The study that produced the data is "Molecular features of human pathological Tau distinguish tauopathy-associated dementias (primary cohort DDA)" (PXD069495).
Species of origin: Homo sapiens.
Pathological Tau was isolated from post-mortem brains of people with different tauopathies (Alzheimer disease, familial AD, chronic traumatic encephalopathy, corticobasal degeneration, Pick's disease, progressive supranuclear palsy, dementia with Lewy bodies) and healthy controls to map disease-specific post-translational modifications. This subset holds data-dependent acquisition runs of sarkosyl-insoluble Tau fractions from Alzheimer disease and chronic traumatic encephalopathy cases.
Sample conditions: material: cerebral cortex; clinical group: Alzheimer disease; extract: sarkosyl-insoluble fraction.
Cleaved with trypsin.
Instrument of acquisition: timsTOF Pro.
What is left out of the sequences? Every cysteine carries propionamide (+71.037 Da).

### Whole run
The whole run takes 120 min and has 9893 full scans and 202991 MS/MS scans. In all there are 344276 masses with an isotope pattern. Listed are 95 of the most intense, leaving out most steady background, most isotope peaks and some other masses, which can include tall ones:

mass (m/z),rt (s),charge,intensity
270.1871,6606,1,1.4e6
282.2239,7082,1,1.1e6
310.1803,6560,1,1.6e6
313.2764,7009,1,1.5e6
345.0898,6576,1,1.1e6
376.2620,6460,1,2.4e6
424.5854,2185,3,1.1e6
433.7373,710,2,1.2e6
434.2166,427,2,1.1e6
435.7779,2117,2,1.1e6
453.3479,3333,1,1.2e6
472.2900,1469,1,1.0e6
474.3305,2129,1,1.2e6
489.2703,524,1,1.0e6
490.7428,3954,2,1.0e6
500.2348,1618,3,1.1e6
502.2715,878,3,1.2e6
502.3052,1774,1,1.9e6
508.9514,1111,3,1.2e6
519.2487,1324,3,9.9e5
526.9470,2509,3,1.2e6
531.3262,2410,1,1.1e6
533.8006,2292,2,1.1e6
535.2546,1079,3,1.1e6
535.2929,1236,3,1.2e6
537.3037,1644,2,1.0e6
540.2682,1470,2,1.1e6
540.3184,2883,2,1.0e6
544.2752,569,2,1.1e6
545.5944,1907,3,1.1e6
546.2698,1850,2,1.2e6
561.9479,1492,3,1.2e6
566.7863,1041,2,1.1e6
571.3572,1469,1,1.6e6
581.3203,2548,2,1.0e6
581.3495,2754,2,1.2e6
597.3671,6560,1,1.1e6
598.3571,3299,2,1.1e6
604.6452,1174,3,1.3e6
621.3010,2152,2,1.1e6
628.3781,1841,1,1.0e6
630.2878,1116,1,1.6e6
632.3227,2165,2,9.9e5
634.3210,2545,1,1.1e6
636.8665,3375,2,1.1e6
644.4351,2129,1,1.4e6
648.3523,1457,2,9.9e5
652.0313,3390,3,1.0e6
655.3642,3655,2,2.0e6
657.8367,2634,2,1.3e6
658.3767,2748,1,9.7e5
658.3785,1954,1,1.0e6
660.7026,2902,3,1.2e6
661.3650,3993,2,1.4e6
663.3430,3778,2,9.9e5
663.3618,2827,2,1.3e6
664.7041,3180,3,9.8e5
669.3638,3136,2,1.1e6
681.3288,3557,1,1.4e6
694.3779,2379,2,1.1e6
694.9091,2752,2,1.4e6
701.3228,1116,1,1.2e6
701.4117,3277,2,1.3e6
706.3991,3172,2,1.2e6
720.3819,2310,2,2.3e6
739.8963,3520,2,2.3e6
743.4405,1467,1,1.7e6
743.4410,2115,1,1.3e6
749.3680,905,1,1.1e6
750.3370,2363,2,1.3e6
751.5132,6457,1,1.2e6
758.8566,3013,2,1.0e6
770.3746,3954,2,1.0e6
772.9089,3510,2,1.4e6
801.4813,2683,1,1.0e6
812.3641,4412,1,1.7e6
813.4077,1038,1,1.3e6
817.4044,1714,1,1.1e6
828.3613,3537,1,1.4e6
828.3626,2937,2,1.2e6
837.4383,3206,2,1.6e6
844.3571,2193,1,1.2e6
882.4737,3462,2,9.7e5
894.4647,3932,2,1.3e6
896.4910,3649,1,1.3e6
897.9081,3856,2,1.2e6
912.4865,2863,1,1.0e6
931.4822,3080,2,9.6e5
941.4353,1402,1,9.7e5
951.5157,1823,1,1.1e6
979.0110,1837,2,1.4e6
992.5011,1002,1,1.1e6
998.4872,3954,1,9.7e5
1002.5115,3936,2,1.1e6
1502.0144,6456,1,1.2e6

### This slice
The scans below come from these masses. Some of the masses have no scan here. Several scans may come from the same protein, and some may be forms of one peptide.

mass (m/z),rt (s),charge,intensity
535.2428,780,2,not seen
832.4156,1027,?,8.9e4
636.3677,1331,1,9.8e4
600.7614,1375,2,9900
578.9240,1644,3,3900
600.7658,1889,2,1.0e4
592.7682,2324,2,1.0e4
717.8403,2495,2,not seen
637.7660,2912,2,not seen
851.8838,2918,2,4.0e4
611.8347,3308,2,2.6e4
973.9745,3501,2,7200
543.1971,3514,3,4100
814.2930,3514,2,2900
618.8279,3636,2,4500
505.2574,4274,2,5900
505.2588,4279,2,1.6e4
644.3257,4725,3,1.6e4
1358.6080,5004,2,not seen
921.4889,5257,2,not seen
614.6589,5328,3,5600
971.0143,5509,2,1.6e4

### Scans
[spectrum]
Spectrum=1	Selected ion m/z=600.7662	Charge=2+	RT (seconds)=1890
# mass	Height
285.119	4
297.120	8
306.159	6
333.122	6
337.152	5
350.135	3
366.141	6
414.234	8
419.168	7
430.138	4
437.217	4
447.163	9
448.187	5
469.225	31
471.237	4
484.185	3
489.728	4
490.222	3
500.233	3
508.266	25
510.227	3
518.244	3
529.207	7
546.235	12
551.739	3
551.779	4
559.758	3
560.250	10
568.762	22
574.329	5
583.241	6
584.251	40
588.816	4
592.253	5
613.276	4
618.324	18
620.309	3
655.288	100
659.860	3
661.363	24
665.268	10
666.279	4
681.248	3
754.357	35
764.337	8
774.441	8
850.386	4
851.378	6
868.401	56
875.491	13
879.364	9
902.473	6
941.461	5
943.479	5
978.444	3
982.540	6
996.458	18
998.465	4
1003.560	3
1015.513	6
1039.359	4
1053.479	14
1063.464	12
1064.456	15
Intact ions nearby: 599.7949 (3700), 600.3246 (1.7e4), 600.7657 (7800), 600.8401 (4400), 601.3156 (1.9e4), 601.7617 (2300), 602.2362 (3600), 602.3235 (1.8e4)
Peaks accounted for: 306.16 [y2 +MR]; 469.23 [y3 +Y]; 584.25 [y4 +D]; 655.29 [y5 +A]; 754.36 [y6 +V]; 868.40 [y7 +N]; 996.46 [y8 +Q]; 1053.48 [y9 +G]; 333.12 [b3 +M[+15.9949]GQ]; 447.16 [b4 +N]; 546.24 [b5 +V]; 850.39 [y7-H2O]; 851.38 [y7-NH3]; 978.44 [y8-H2O]; 489.73 [y8-H2O++]; 490.22 [y8-NH3++]; 518.24 [y9-H2O++]; 430.14 [b4-NH3]; 529.21 [b5-NH3]; 419.17 [a4]; 568.76 [precursor-CH4SO++]; 592.25 [precursor-NH3++]; 350.14 [internal ADY]
Top hit: M[+15.9949]GQNVADYMR
ID confidence: 0.99
Other contenders: none close
Protein: Large ribosomal subunit protein uL18 (RPL5, P46777)

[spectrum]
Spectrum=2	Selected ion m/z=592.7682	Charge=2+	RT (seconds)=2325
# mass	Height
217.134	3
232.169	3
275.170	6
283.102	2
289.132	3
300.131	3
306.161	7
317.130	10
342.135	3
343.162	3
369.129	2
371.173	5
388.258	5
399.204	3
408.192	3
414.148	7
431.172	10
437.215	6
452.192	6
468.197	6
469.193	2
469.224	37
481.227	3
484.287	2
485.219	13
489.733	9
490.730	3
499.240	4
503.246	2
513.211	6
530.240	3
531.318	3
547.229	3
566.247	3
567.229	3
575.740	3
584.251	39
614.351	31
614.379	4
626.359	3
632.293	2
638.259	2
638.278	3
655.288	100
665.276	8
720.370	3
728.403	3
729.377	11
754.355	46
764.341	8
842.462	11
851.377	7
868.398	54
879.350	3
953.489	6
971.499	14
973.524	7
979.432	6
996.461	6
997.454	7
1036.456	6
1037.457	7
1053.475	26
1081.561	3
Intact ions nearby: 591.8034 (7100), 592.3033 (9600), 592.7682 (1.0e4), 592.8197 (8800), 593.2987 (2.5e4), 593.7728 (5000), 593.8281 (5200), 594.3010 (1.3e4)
Compared with scan 1, this peptide measures about 16.00 Da lighter. Shared peaks include that scan's y2, y3, y4, y5, y6, y7, y8 and y9. Shifted by that mass: that scan's b3 to 317.13, b4 to 431.17, b5 to 530.24.
Peaks accounted for: 306.16 [y2 +MR]; 469.22 [y3 +Y]; 584.25 [y4 +D]; 655.29 [y5 +A]; 754.36 [y6 +V]; 868.40 [y7 +N]; 996.46 [y8 +Q]; 1053.48 [y9 +G]; 317.13 [b3 +MGQ]; 431.17 [b4 +N]; 530.24 [b5 +V]; 452.19 [y3-NH3]; 566.25 [y4-H2O]; 567.23 [y4-NH3]; 638.26 [y5-NH3]; 851.38 [y7-NH3]; 979.43 [y8-NH3]; 489.73 [y8-H2O++]; 1036.46 [y9-NH3]; 414.15 [b4-NH3]; 513.21 [b5-NH3]; 289.13 [a3]; 300.13 [internal GQN]; 1037.46 [y9-NH3 iso1]
Top hit: MGQNVADYMR
ID confidence: 0.99
Other contenders: none close
Protein: Large ribosomal subunit protein uL18 (RPL5, P46777)

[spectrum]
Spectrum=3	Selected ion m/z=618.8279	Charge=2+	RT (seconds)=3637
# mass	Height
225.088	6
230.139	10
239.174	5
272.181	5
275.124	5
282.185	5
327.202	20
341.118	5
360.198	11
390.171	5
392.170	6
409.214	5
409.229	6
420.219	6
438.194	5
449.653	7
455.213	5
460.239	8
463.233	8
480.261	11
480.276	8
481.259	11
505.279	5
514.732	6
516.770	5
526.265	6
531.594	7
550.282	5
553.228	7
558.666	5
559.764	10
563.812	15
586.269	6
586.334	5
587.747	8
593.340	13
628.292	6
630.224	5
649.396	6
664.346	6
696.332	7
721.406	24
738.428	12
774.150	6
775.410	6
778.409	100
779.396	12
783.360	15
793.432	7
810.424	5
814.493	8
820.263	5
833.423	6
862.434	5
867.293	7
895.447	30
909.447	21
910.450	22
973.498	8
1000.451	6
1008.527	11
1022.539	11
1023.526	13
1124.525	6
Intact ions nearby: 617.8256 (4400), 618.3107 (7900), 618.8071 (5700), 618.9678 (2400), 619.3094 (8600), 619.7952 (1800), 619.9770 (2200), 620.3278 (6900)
Peaks accounted for: 409.21 [y3 +YAR]; 480.26 [y4 +A]; 593.34 [y5 +I]; 721.41 [y6 +Q]; 895.45 [y7 +C]; 1008.53 [y8 +I]; 463.23 [y4-NH3]; 810.42 [b7-H2O]; 973.50 [b8-H2O]
Top hit: DIICQIAYAR
ID confidence: 0.99
Other contenders: none close
Protein: Large ribosomal subunit protein uL18 (RPL5, P46777)

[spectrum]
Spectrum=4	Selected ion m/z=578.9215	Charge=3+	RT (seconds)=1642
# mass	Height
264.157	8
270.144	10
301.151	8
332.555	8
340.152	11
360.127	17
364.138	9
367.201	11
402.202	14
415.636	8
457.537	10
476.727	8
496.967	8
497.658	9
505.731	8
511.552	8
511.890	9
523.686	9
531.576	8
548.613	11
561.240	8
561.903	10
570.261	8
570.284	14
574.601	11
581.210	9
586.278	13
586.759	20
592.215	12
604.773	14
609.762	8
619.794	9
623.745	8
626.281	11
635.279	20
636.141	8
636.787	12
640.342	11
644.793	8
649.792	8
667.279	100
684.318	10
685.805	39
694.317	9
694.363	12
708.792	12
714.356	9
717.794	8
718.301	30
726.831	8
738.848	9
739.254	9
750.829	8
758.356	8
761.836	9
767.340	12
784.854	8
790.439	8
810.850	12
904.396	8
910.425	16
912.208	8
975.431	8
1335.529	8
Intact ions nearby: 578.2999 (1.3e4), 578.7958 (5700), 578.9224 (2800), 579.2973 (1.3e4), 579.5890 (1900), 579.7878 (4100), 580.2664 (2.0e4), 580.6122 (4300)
Peaks accounted for: 714.36 [y5]; 561.24 [y8++ +MM[+15.9949]E]; 667.28 [y10++ +PD]; 717.79 [y11++ +T]; 767.34 [y12++ +V]; 810.85 [y13++ +S]; 301.15 [b3 +NSV]; 402.20 [b4 +T]; 635.28 [y10-CH4SO++]; 685.81 [y11-CH4SO++]; 708.79 [y11-H2O++]
Top hit: NSVTPDMM[+15.9949]EEM[+15.9949]YKK
ID confidence: 0.45
Other contenders: NSVTPDM[+15.9949]MEEM[+15.9949]YKK - 0.40; anything else - 0.15
Protein: Large ribosomal subunit protein uL18 (RPL5, P46777)

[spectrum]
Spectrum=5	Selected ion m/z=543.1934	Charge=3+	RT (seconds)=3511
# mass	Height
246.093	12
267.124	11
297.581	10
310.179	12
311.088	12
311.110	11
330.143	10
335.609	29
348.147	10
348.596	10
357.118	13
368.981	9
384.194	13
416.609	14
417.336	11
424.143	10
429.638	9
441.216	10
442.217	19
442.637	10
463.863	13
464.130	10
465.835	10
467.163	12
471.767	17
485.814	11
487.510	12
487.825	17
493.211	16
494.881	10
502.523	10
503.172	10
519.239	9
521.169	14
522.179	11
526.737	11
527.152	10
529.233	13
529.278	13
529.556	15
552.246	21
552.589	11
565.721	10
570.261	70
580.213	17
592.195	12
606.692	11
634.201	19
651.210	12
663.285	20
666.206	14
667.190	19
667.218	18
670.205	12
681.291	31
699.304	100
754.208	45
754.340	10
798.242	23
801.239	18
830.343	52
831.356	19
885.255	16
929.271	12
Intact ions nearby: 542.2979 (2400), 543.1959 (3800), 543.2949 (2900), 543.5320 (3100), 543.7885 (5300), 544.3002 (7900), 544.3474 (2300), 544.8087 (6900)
Peaks accounted for: 310.18 [y2 +YK]; 441.22 [y3 +M]; 570.26 [y4 +E]; 699.30 [y5 +E]; 830.34 [y6 +M]; 667.19 [b6]; 929.27 [b8 +MM]; 552.25 [y4-H2O]; 681.29 [y5-H2O]
Top hit: NSVTPDMMEEMYK with an iron(III) ion in place of three protons (+52.911 Da); the site is not settled
ID confidence: 0.90
Other contenders: none close
Protein: Large ribosomal subunit protein uL18 (RPL5, P46777)

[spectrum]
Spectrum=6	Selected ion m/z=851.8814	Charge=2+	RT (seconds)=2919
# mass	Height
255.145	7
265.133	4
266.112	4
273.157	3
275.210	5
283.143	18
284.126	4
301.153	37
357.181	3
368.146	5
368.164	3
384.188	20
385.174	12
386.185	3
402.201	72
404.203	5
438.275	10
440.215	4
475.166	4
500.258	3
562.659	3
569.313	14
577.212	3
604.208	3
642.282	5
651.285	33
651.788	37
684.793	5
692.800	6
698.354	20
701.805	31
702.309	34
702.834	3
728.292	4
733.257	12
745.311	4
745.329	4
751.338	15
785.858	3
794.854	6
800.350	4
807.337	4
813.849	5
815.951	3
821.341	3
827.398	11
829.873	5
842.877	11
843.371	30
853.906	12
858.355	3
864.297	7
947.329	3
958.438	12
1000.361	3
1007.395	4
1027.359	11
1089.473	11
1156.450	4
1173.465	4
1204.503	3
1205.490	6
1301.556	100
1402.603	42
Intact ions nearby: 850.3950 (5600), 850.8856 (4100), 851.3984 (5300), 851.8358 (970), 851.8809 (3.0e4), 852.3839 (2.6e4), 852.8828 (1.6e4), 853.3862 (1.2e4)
Peaks accounted for: 275.21 [y2 +KK]; 438.28 [y3 +Y]; 569.31 [y4 +M]; 698.35 [y5 +E]; 827.40 [y6 +E]; 958.44 [y7 +M]; 1089.47 [y8 +M]; 1204.50 [y9 +D]; 1301.56 [y10 +P]; 651.29 [y10++]; 1402.60 [y11 +T]; 701.81 [y11++]; 751.34 [y12++ +V]; 794.85 [y13++ +S]; 301.15 [b3 +NSV]; 402.20 [b4 +T]; 745.31 [b7 +PDM]; 642.28 [y10-H2O++]; 692.80 [y11-H2O++]; 785.86 [y13-H2O++]; 283.14 [b3-H2O]; 284.13 [b3-NH3]; 384.19 [b4-H2O]; 385.17 [b4-NH3]; 728.29 [b7-NH3]; 858.36 [b8-H2O]; 273.16 [a3]; 842.88 [precursor-H2O++]; 843.37 [precursor-NH3++]; 475.17 [internal PDMM]; 604.21 [internal PDMME]; 733.26 [internal PDMMEE]; 651.79 [y10++ iso1]; 702.31 [y11++ iso1]
Top hit: NSVTPDMMEEMYKK
ID confidence: 0.99
Other contenders: none close
Protein: Large ribosomal subunit protein uL18 (RPL5, P46777)

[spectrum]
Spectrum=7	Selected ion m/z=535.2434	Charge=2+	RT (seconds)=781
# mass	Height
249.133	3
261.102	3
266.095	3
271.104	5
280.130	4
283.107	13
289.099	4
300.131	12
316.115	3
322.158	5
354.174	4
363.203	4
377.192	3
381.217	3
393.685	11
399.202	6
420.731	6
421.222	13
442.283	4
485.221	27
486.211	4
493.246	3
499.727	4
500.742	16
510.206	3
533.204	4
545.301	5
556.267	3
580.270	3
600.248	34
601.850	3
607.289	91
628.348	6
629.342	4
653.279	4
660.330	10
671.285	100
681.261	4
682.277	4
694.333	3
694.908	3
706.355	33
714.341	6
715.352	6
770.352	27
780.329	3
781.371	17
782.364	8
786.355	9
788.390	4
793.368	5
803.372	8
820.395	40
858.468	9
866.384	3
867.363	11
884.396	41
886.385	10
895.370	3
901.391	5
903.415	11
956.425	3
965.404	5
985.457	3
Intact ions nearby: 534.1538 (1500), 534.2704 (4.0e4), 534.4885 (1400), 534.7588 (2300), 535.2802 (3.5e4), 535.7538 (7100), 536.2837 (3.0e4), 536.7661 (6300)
Peaks accounted for: 322.16 [y2 +M[+15.9949]R]; 485.22 [y3 +Y]; 600.25 [y4 +D]; 671.29 [y5 +A]; 770.35 [y6 +V]; 884.40 [y7 +N]; 300.13 [b3 +GQN]; 399.20 [b4 +V]; 895.37 [b8]; 421.22 [y3-CH4SO]; 607.29 [y5-CH4SO]; 653.28 [y5-H2O]; 706.36 [y6-CH4SO]; 820.40 [y7-CH4SO]; 866.38 [y7-H2O]; 867.36 [y7-NH3]; 283.11 [b3-NH3]
Top hit: GQNVADYM[+15.9949]R
ID confidence: 0.99
Other contenders: none close
Protein: Large ribosomal subunit protein uL18 (RPL5, P46777)

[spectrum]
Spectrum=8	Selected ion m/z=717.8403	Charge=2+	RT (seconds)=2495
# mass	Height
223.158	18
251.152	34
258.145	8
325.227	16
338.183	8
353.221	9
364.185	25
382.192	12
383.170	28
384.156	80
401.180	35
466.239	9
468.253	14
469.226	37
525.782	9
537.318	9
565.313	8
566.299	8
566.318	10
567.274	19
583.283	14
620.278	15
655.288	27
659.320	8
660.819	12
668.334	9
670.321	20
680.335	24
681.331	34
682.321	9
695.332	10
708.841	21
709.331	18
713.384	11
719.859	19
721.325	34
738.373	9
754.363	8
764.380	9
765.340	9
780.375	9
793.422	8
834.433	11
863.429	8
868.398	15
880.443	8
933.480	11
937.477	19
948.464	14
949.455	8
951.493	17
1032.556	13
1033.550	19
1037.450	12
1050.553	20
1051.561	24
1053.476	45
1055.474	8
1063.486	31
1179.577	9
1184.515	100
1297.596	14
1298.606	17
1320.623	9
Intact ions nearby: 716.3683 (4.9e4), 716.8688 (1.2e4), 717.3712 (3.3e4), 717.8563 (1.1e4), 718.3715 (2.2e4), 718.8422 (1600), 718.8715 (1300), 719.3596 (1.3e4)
Compared with scan 2, this peptide measures about 250.14 Da heavier. Recurring here: scan 2's y3, y5, y6, y7 and y9. Shifted by that mass: scan 2's b3 to 567.27 (b5 here), b5 to 780.38 (b7 here).
Peaks accounted for: 469.23 [y3 +YMR]; 655.29 [y5 +AD]; 754.36 [y6 +V]; 868.40 [y7 +N]; 1053.48 [y9 +GQ]; 1184.52 [y10 +M]; 1297.60 [y11 +I]; 251.15 [b2 +HI]; 382.19 [b3 +M]; 567.27 [b5 +GQ]; 780.38 [b7 +NV]; 364.19 [b3-H2O]; 223.16 [a2]; 708.84 [precursor-H2O++]; 709.33 [precursor-NH3++]; 1298.61 [y11 iso1]
Top hit: HIMGQNVADYMR
ID confidence: 0.99
Other contenders: none close
Protein: Large ribosomal subunit protein uL18 (RPL5, P46777)

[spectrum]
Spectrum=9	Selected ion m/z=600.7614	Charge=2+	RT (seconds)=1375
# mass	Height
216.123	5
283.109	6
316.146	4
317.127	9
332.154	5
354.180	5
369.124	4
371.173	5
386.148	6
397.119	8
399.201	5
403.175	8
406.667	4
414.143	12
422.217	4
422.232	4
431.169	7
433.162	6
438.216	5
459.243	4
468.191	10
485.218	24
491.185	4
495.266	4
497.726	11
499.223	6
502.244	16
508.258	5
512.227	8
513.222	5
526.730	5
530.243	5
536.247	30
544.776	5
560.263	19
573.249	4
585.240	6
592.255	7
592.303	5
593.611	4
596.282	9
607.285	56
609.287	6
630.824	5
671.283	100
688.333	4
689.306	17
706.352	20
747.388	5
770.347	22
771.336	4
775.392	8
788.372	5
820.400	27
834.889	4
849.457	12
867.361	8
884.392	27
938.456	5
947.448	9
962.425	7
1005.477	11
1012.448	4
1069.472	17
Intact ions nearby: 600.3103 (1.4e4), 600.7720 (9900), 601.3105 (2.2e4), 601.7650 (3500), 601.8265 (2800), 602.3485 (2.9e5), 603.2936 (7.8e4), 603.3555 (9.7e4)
Relative to scan 2, this peptide measures about 15.99 Da heavier. The peaks in common include scan 2's b3, b4 and b5. Shifted by that mass: scan 2's y3 to 485.22, y5 to 671.28, y6 to 770.35, y7 to 884.39, y8 to 1012.45.
Peaks accounted for: 485.22 [y3 +YM[+15.9949]R]; 671.28 [y5 +AD]; 770.35 [y6 +V]; 884.39 [y7 +N]; 1012.45 [y8 +Q]; 1069.47 [y9 +G]; 317.13 [b3 +MGQ]; 431.17 [b4 +N]; 530.24 [b5 +V]; 468.19 [y3-NH3]; 536.25 [y4-CH4SO]; 607.29 [y5-CH4SO]; 706.35 [y6-CH4SO]; 867.36 [y7-NH3]; 497.73 [y8-H2O++]; 1005.48 [y9-CH4SO]; 526.73 [y9-NH3++]; 414.14 [b4-NH3]; 512.23 [b5-H2O]; 403.18 [a4]; 502.24 [a5]; 592.26 [precursor-NH3++]; 399.20 [internal GQNV]
Top hit: MGQNVADYM[+15.9949]R
ID confidence: 0.99
Other contenders: none close
Protein: Large ribosomal subunit protein uL18 (RPL5, P46777)

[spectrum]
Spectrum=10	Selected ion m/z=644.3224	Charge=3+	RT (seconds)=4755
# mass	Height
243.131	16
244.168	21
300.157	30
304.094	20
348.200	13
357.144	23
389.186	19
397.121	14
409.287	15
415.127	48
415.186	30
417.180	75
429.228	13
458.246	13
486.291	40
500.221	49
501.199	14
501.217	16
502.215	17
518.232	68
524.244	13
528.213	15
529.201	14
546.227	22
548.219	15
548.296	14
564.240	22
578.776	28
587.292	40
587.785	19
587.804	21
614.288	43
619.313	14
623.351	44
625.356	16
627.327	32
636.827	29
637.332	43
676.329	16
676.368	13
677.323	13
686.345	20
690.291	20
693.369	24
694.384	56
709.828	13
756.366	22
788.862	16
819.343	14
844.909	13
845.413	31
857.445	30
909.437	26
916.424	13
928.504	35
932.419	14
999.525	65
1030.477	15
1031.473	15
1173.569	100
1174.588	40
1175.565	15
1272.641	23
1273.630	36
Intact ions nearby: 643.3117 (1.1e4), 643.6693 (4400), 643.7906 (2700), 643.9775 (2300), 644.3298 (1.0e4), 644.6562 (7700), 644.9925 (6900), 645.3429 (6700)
Peaks accounted for: 244.17 [y2 +PK]; 486.29 [y4 +EL]; 623.35 [y5 +H]; 694.38 [y6 +A]; 857.45 [y7 +Y]; 429.23 [y7++]; 928.50 [y8 +A]; 999.53 [y9 +A]; 1173.57 [y10 +C]; 587.29 [y10++]; 1272.64 [y11 +V]; 636.83 [y11++]; 693.37 [y12++ +I]; 844.91 [y15++ +GDM]; 909.44 [y16++ +E]; 243.13 [b2 +IE]; 300.16 [b3 +G]; 415.19 [b4 +D]; 546.23 [b5 +M]; 932.42 [b8 +IVC]; 676.37 [y6-H2O]; 578.78 [y10-NH3++]; 528.21 [b5-H2O]; 518.23 [a5]; 304.09 [internal GDM]; 417.18 [internal GDMI]; 458.25 [internal IVCA]; 637.33 [y11++ iso1]
Top hit: IEGDMIVCAAYAHELPK
ID confidence: 0.99
Other contenders: none close
Protein: Large ribosomal subunit protein uL18 (RPL5, P46777)

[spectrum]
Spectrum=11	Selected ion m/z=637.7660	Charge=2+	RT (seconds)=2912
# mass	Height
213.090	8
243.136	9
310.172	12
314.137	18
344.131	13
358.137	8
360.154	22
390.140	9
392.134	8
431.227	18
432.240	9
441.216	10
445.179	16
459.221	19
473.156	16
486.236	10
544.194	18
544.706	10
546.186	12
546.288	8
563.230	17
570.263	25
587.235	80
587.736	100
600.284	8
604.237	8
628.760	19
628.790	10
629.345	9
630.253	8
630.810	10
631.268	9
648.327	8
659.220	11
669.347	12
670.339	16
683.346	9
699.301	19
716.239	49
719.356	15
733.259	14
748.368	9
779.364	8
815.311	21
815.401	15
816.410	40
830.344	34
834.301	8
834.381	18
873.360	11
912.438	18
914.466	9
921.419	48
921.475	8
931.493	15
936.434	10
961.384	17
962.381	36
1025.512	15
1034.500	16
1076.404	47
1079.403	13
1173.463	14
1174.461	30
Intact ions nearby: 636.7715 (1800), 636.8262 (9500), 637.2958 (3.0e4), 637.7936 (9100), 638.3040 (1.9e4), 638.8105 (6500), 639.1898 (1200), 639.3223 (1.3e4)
Against scan 5, this peptide measures about 353.04 Da lighter. The peaks in common include that scan's y3, y4, y5 and y6.
Peaks accounted for: 441.22 [y3 +MYK]; 570.26 [y4 +E]; 699.30 [y5 +E]; 830.34 [y6 +M]; 961.38 [y7 +M]; 1076.40 [y8 +D]; 1173.46 [y9 +P]; 587.24 [y9++]; 314.14 [b3 +TPD]; 445.18 [b4 +M]; 834.30 [b7 +MEE]; 392.13 [internal MME]; 733.26 [internal PDMMEE]; 587.74 [y9++ iso1]
Top hit: TPDMMEEMYK
ID confidence: 0.99
Other contenders: none close
Protein: Large ribosomal subunit protein uL18 (RPL5, P46777)

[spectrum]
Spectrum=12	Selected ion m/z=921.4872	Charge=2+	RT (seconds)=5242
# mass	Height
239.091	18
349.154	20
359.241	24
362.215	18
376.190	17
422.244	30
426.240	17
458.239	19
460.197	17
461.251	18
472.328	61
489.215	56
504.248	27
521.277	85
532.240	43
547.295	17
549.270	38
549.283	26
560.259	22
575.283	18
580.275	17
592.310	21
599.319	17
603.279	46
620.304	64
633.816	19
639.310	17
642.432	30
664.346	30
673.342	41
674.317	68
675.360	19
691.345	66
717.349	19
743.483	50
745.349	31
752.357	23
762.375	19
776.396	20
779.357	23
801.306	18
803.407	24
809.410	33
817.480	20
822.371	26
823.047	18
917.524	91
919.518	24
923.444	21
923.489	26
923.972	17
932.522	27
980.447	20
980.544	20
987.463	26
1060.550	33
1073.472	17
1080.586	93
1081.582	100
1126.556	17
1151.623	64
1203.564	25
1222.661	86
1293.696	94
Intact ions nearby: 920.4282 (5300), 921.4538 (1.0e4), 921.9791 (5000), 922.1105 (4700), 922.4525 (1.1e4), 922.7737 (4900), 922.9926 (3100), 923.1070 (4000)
Peaks accounted for: 359.24 [y3 +LAR]; 472.33 [y4 +L]; 642.43 [y6 +GL]; 743.48 [y7 +T]; 917.52 [y8 +C]; 1080.59 [y9 +Y]; 1151.62 [y10 +A]; 1222.66 [y11 +A]; 1293.70 [y12 +A]; 549.27 [b5]; 620.30 [b6 +A]; 691.35 [b7 +A]; 762.38 [b8 +A]; 532.24 [b5-NH3]; 603.28 [b6-NH3]; 673.34 [b7-H2O]; 674.32 [b7-NH3]; 745.35 [b8-NH3]; 592.31 [a6]; 349.15 [internal NYA]; 1081.58 [y9 iso1]
Top hit: GLTNYAAAYCTGLLLAR
ID confidence: 0.99
Other contenders: none close
Protein: Large ribosomal subunit protein uL18 (RPL5, P46777)

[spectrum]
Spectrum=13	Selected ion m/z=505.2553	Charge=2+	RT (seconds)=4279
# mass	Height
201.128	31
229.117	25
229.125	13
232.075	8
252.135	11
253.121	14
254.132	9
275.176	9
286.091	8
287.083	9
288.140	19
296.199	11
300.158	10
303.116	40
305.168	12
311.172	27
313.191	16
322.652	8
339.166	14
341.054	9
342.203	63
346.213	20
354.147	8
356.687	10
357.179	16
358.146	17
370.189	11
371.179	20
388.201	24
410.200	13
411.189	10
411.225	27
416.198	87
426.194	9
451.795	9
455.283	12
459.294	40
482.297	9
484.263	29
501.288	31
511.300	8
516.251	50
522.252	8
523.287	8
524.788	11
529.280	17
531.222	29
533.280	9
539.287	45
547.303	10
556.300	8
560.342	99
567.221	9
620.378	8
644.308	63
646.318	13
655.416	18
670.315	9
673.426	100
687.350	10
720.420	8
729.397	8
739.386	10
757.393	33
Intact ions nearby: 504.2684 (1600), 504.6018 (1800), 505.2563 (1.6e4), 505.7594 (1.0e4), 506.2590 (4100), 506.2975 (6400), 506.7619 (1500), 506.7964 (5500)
Peaks accounted for: 253.12 [y2 +AY]; 229.12 [b2 +DI]; 342.20 [b3 +I]; 516.25 [b4 +C]; 644.31 [b5 +Q]; 757.39 [b6 +I]; 739.39 [b6-H2O]; 729.40 [a6]
Top hit: DIICQIAY
ID confidence: 0.95
Other contenders: none close
Protein: Large ribosomal subunit protein uL18 (RPL5, P46777)

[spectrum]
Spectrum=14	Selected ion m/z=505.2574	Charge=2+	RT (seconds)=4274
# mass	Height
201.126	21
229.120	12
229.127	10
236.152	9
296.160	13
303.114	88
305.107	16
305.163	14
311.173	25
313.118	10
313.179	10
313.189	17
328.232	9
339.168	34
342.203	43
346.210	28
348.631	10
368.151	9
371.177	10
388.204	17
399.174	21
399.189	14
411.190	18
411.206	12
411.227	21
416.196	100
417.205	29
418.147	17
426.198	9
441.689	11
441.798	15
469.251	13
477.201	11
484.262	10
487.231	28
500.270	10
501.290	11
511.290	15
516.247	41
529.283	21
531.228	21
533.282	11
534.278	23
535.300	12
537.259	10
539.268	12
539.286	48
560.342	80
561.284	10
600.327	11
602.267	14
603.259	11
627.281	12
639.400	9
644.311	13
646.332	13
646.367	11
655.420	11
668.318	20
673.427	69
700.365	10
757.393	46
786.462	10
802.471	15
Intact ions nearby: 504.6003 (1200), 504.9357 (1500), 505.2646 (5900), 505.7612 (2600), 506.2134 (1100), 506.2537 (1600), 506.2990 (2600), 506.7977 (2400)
The same precursor as scan 13 and at about the same time. Recurring here: scan 13's b2, b3, b4, b5 and b6.
Peaks accounted for: 668.32 [y5]; 229.12 [b2 +DI]; 342.20 [b3 +I]; 516.25 [b4 +C]; 644.31 [b5 +Q]; 757.39 [b6 +I]; 627.28 [b5-NH3]; 201.13 [a2]
Top hit: DIICQIAY
ID confidence: 0.95
Other contenders: none close
Protein: Large ribosomal subunit protein uL18 (RPL5, P46777)

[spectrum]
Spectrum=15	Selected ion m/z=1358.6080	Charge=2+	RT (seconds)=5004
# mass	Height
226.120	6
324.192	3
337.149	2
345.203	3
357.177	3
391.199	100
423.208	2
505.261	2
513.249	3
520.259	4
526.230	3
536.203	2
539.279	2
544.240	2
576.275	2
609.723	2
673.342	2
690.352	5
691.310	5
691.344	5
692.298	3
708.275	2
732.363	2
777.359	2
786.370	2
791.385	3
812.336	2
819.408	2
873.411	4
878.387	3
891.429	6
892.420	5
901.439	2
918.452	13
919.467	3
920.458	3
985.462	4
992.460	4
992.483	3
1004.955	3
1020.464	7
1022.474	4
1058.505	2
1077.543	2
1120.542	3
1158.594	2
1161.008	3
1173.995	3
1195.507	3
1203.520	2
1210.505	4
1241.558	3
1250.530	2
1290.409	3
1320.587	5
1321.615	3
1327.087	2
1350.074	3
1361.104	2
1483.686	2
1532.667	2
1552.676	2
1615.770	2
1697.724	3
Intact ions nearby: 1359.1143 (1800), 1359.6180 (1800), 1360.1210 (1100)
Peaks accounted for: 391.20 [y4]; 576.28 [y6 +GQ]; 691.31 [y7 +D]; 891.43 [y9 +SI]; 1020.46 [y10 +E]; 1697.72 [y16]; 690.35 [b6]; 918.45 [b8 +EV]; 1320.59 [b12]; 1483.69 [b13 +Y]; 786.37 [y8-H2O]; 873.41 [y9-H2O]; 901.44 [b8-NH3]; 1058.51 [b10-H2O]; 226.12 [internal QP]; 357.18 [internal QVE]
Top hit: IYEGQVEVTGDEYNVESIDGQPGAF
ID confidence: 0.90
Other contenders: none close
Protein: Large ribosomal subunit protein uL18 (RPL5, P46777)

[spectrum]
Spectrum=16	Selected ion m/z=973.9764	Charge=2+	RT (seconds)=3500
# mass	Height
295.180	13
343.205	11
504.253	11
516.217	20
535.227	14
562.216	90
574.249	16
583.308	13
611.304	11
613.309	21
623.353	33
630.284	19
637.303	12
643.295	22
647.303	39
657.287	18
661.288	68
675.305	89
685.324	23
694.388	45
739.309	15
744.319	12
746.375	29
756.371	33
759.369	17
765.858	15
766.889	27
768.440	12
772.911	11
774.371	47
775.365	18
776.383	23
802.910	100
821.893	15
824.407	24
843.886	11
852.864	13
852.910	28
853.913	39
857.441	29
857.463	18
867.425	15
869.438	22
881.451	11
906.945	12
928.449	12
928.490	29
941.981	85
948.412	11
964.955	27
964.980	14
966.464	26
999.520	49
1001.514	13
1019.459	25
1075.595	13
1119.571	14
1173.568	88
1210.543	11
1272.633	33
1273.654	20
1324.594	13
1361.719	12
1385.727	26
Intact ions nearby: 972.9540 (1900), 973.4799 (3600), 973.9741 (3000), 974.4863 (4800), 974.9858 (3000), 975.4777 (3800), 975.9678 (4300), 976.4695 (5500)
Relative to scan 10, the neutral mass is about 15.99 Da heavier. Recurring here: scan 10's y5, y6, y7, y8, y9, y10 and y11. Moved by the same mass, divided by the ion's charge: that scan's b5 to 562.22, b8 to 948.41, y15++ to 852.91.
Peaks accounted for: 623.35 [y5]; 694.39 [y6 +A]; 857.44 [y7 +Y]; 928.49 [y8 +A]; 999.52 [y9 +A]; 1173.57 [y10 +C]; 1272.63 [y11 +V]; 1385.73 [y12 +I]; 766.89 [y13++ +M[+15.9949]]; 824.41 [y14++ +D]; 852.91 [y15++ +G]; 562.22 [b5]; 675.31 [b6 +I]; 774.37 [b7 +V]; 948.41 [b8 +C]; 1019.46 [b9 +A]; 1324.59 [b12 +AYA]; 843.89 [y15-H2O++]; 611.30 [b6-CH4SO]; 657.29 [b6-H2O]; 756.37 [b7-H2O]; 647.30 [a6]; 746.38 [a7]; 964.96 [precursor-H2O++]
Top hit: IEGDM[+15.9949]IVCAAYAHELPK
ID confidence: 0.99
Other contenders: none close
Protein: Large ribosomal subunit protein uL18 (RPL5, P46777)

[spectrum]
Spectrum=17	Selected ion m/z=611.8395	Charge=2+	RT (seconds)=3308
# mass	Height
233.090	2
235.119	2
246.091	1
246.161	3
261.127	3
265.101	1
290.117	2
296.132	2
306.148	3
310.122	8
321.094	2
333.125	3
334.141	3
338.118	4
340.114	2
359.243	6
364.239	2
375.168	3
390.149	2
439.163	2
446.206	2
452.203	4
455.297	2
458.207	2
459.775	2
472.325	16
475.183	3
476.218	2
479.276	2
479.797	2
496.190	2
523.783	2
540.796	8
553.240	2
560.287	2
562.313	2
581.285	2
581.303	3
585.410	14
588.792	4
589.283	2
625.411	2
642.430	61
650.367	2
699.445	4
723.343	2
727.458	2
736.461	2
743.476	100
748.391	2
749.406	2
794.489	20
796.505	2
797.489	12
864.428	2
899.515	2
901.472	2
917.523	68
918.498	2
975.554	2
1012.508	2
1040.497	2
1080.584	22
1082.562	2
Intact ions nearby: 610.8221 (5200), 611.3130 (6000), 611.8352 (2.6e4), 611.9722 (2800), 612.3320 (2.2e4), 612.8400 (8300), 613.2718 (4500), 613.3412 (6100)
Relative to scan 12, this peptide measures about 619.30 Da lighter. Shared peaks include scan 12's y3, y4, y6, y7, y8 and y9.
Peaks accounted for: 246.16 [y2 +AR]; 359.24 [y3 +L]; 472.33 [y4 +L]; 585.41 [y5 +L]; 642.43 [y6 +G]; 743.48 [y7 +T]; 917.52 [y8 +C]; 1080.58 [y9 +Y]; 540.80 [y9++]; 306.15 [b3 +AAY]; 864.43 [b8]; 455.30 [y4-NH3]; 625.41 [y6-NH3]; 899.52 [y8-H2O]; 310.12 [internal YC-CO]; 333.13 [internal CTG]; 338.12 [internal YC]; 439.16 [internal YCT]; 446.21 [internal CTGL]; 496.19 [internal YCTG]
Top hit: AAYCTGLLLAR
ID confidence: 0.99
Other contenders: none close
Protein: Large ribosomal subunit protein uL18 (RPL5, P46777)

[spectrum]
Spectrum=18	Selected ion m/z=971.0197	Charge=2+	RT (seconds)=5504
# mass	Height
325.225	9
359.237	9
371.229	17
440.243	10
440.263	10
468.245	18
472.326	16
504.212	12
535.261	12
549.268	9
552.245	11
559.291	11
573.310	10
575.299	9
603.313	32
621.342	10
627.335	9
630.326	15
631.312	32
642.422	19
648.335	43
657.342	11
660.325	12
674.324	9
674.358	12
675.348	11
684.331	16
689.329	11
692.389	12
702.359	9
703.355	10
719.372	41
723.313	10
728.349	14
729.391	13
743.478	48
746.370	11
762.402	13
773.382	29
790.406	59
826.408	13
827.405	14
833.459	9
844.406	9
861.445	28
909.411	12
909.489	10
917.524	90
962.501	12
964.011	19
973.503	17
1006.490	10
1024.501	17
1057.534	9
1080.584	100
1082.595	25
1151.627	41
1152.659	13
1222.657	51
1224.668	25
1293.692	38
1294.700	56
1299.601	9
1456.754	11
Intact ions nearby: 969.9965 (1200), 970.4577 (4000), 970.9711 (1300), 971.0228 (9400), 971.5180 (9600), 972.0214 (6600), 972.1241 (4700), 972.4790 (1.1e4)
Compared with scan 12, this peptide measures about 99.06 Da heavier. The peaks in common include that scan's y4, y6, y7, y8, y9, y10, y11 and y12. Shifted by that mass: that scan's b5 to 648.34 (b6 here), b6 to 719.37 (b7 here), b7 to 790.41 (b8 here), b8 to 861.45 (b9 here).
Peaks accounted for: 359.24 [y3 +LAR]; 472.33 [y4 +L]; 642.42 [y6 +GL]; 743.48 [y7 +T]; 917.52 [y8 +C]; 1080.58 [y9 +Y]; 1151.63 [y10 +A]; 1222.66 [y11 +A]; 1293.69 [y12 +A]; 1456.75 [y13 +Y]; 371.23 [b4]; 648.34 [b6 +NY]; 719.37 [b7 +A]; 790.41 [b8 +A]; 861.45 [b9 +A]; 1024.50 [b10 +Y]; 1299.60 [b12 +CT]; 603.31 [y11-NH3++]; 468.25 [b5-NH3]; 630.33 [b6-H2O]; 631.31 [b6-NH3]; 773.38 [b8-NH3]; 844.41 [b9-NH3]; 1006.49 [b10-H2O]; 962.50 [precursor-NH3++]; 1294.70 [y12 iso1]
Top hit: VGLTNYAAAYCTGLLLAR
ID confidence: 0.99
Other contenders: none close
Protein: Large ribosomal subunit protein uL18 (RPL5, P46777)

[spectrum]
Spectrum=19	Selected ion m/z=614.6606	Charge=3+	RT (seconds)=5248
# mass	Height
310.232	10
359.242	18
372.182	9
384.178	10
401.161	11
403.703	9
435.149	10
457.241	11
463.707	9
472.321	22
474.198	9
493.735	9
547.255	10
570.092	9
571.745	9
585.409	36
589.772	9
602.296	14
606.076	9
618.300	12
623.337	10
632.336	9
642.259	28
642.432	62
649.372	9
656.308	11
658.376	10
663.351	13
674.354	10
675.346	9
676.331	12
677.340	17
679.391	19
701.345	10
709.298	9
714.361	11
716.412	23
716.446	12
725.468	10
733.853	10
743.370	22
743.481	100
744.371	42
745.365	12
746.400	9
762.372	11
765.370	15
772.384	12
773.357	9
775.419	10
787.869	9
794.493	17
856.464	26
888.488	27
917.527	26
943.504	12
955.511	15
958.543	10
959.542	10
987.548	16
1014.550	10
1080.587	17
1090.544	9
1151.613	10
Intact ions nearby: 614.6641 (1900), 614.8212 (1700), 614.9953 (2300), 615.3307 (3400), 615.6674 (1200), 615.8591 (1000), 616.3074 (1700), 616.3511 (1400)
Same neutral mass as scan 12, at another charge and at about the same time. Shared peaks include scan 12's b8, y3, y4, y6, y7, y8, y9 and y10.
Peaks accounted for: 359.24 [y3 +LAR]; 472.32 [y4 +L]; 585.41 [y5 +L]; 642.43 [y6 +G]; 743.48 [y7 +T]; 917.53 [y8 +C]; 1080.59 [y9 +Y]; 1151.61 [y10 +A]; 762.37 [b8]; 725.47 [y7-H2O]; 602.30 [b6-H2O]; 744.37 [b8-H2O]; 745.37 [b8-NH3]
Top hit: GLTNYAAAYCTGLLLAR
ID confidence: 0.99
Other contenders: none close
Protein: Large ribosomal subunit protein uL18 (RPL5, P46777)

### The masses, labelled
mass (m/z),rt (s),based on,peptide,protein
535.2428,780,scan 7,GQNVADYM[+15.9949]R,RPL5
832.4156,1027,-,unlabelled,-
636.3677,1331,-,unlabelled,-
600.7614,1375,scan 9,MGQNVADYM[+15.9949]R,RPL5
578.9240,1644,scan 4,NSVTPDMM[+15.9949]EEM[+15.9949]YKK (site uncertain),RPL5
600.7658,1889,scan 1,M[+15.9949]GQNVADYMR,RPL5
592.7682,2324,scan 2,MGQNVADYMR,RPL5
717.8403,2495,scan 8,HIMGQNVADYMR,RPL5
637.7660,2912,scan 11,TPDMMEEMYK,RPL5
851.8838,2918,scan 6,NSVTPDMMEEMYKK,RPL5
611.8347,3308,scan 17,AAYCTGLLLAR,RPL5
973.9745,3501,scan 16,IEGDM[+15.9949]IVCAAYAHELPK,RPL5
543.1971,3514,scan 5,"NSVTPDMMEEMYK and an iron(III) ion in place of three protons (+52.911 Da), position not fixed by the fragments",RPL5
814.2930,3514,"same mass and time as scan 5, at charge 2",NSVTPDMMEEMYK with an iron(III) ion in place of three protons (+52.911 Da); the site is not settled,RPL5
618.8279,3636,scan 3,DIICQIAYAR,RPL5
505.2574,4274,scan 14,DIICQIAY,RPL5
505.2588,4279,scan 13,DIICQIAY,RPL5
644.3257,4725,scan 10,IEGDMIVCAAYAHELPK,RPL5
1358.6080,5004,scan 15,IYEGQVEVTGDEYNVESIDGQPGAF,RPL5
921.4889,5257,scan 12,GLTNYAAAYCTGLLLAR,RPL5
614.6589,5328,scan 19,GLTNYAAAYCTGLLLAR,RPL5
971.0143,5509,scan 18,VGLTNYAAAYCTGLLLAR,RPL5

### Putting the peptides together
- Scans 1, 2, 3, 4, 5, 6, 7, 8, 9, 10, 11, 12, 13, 14, 15, 16, 17, 18 and 19: 13 peptides of Large ribosomal subunit protein uL18 (RPL5, P46777). These scans cover residues 59-85, 90-107, 118-142, 198-209 and 229-242 of its 297 residues.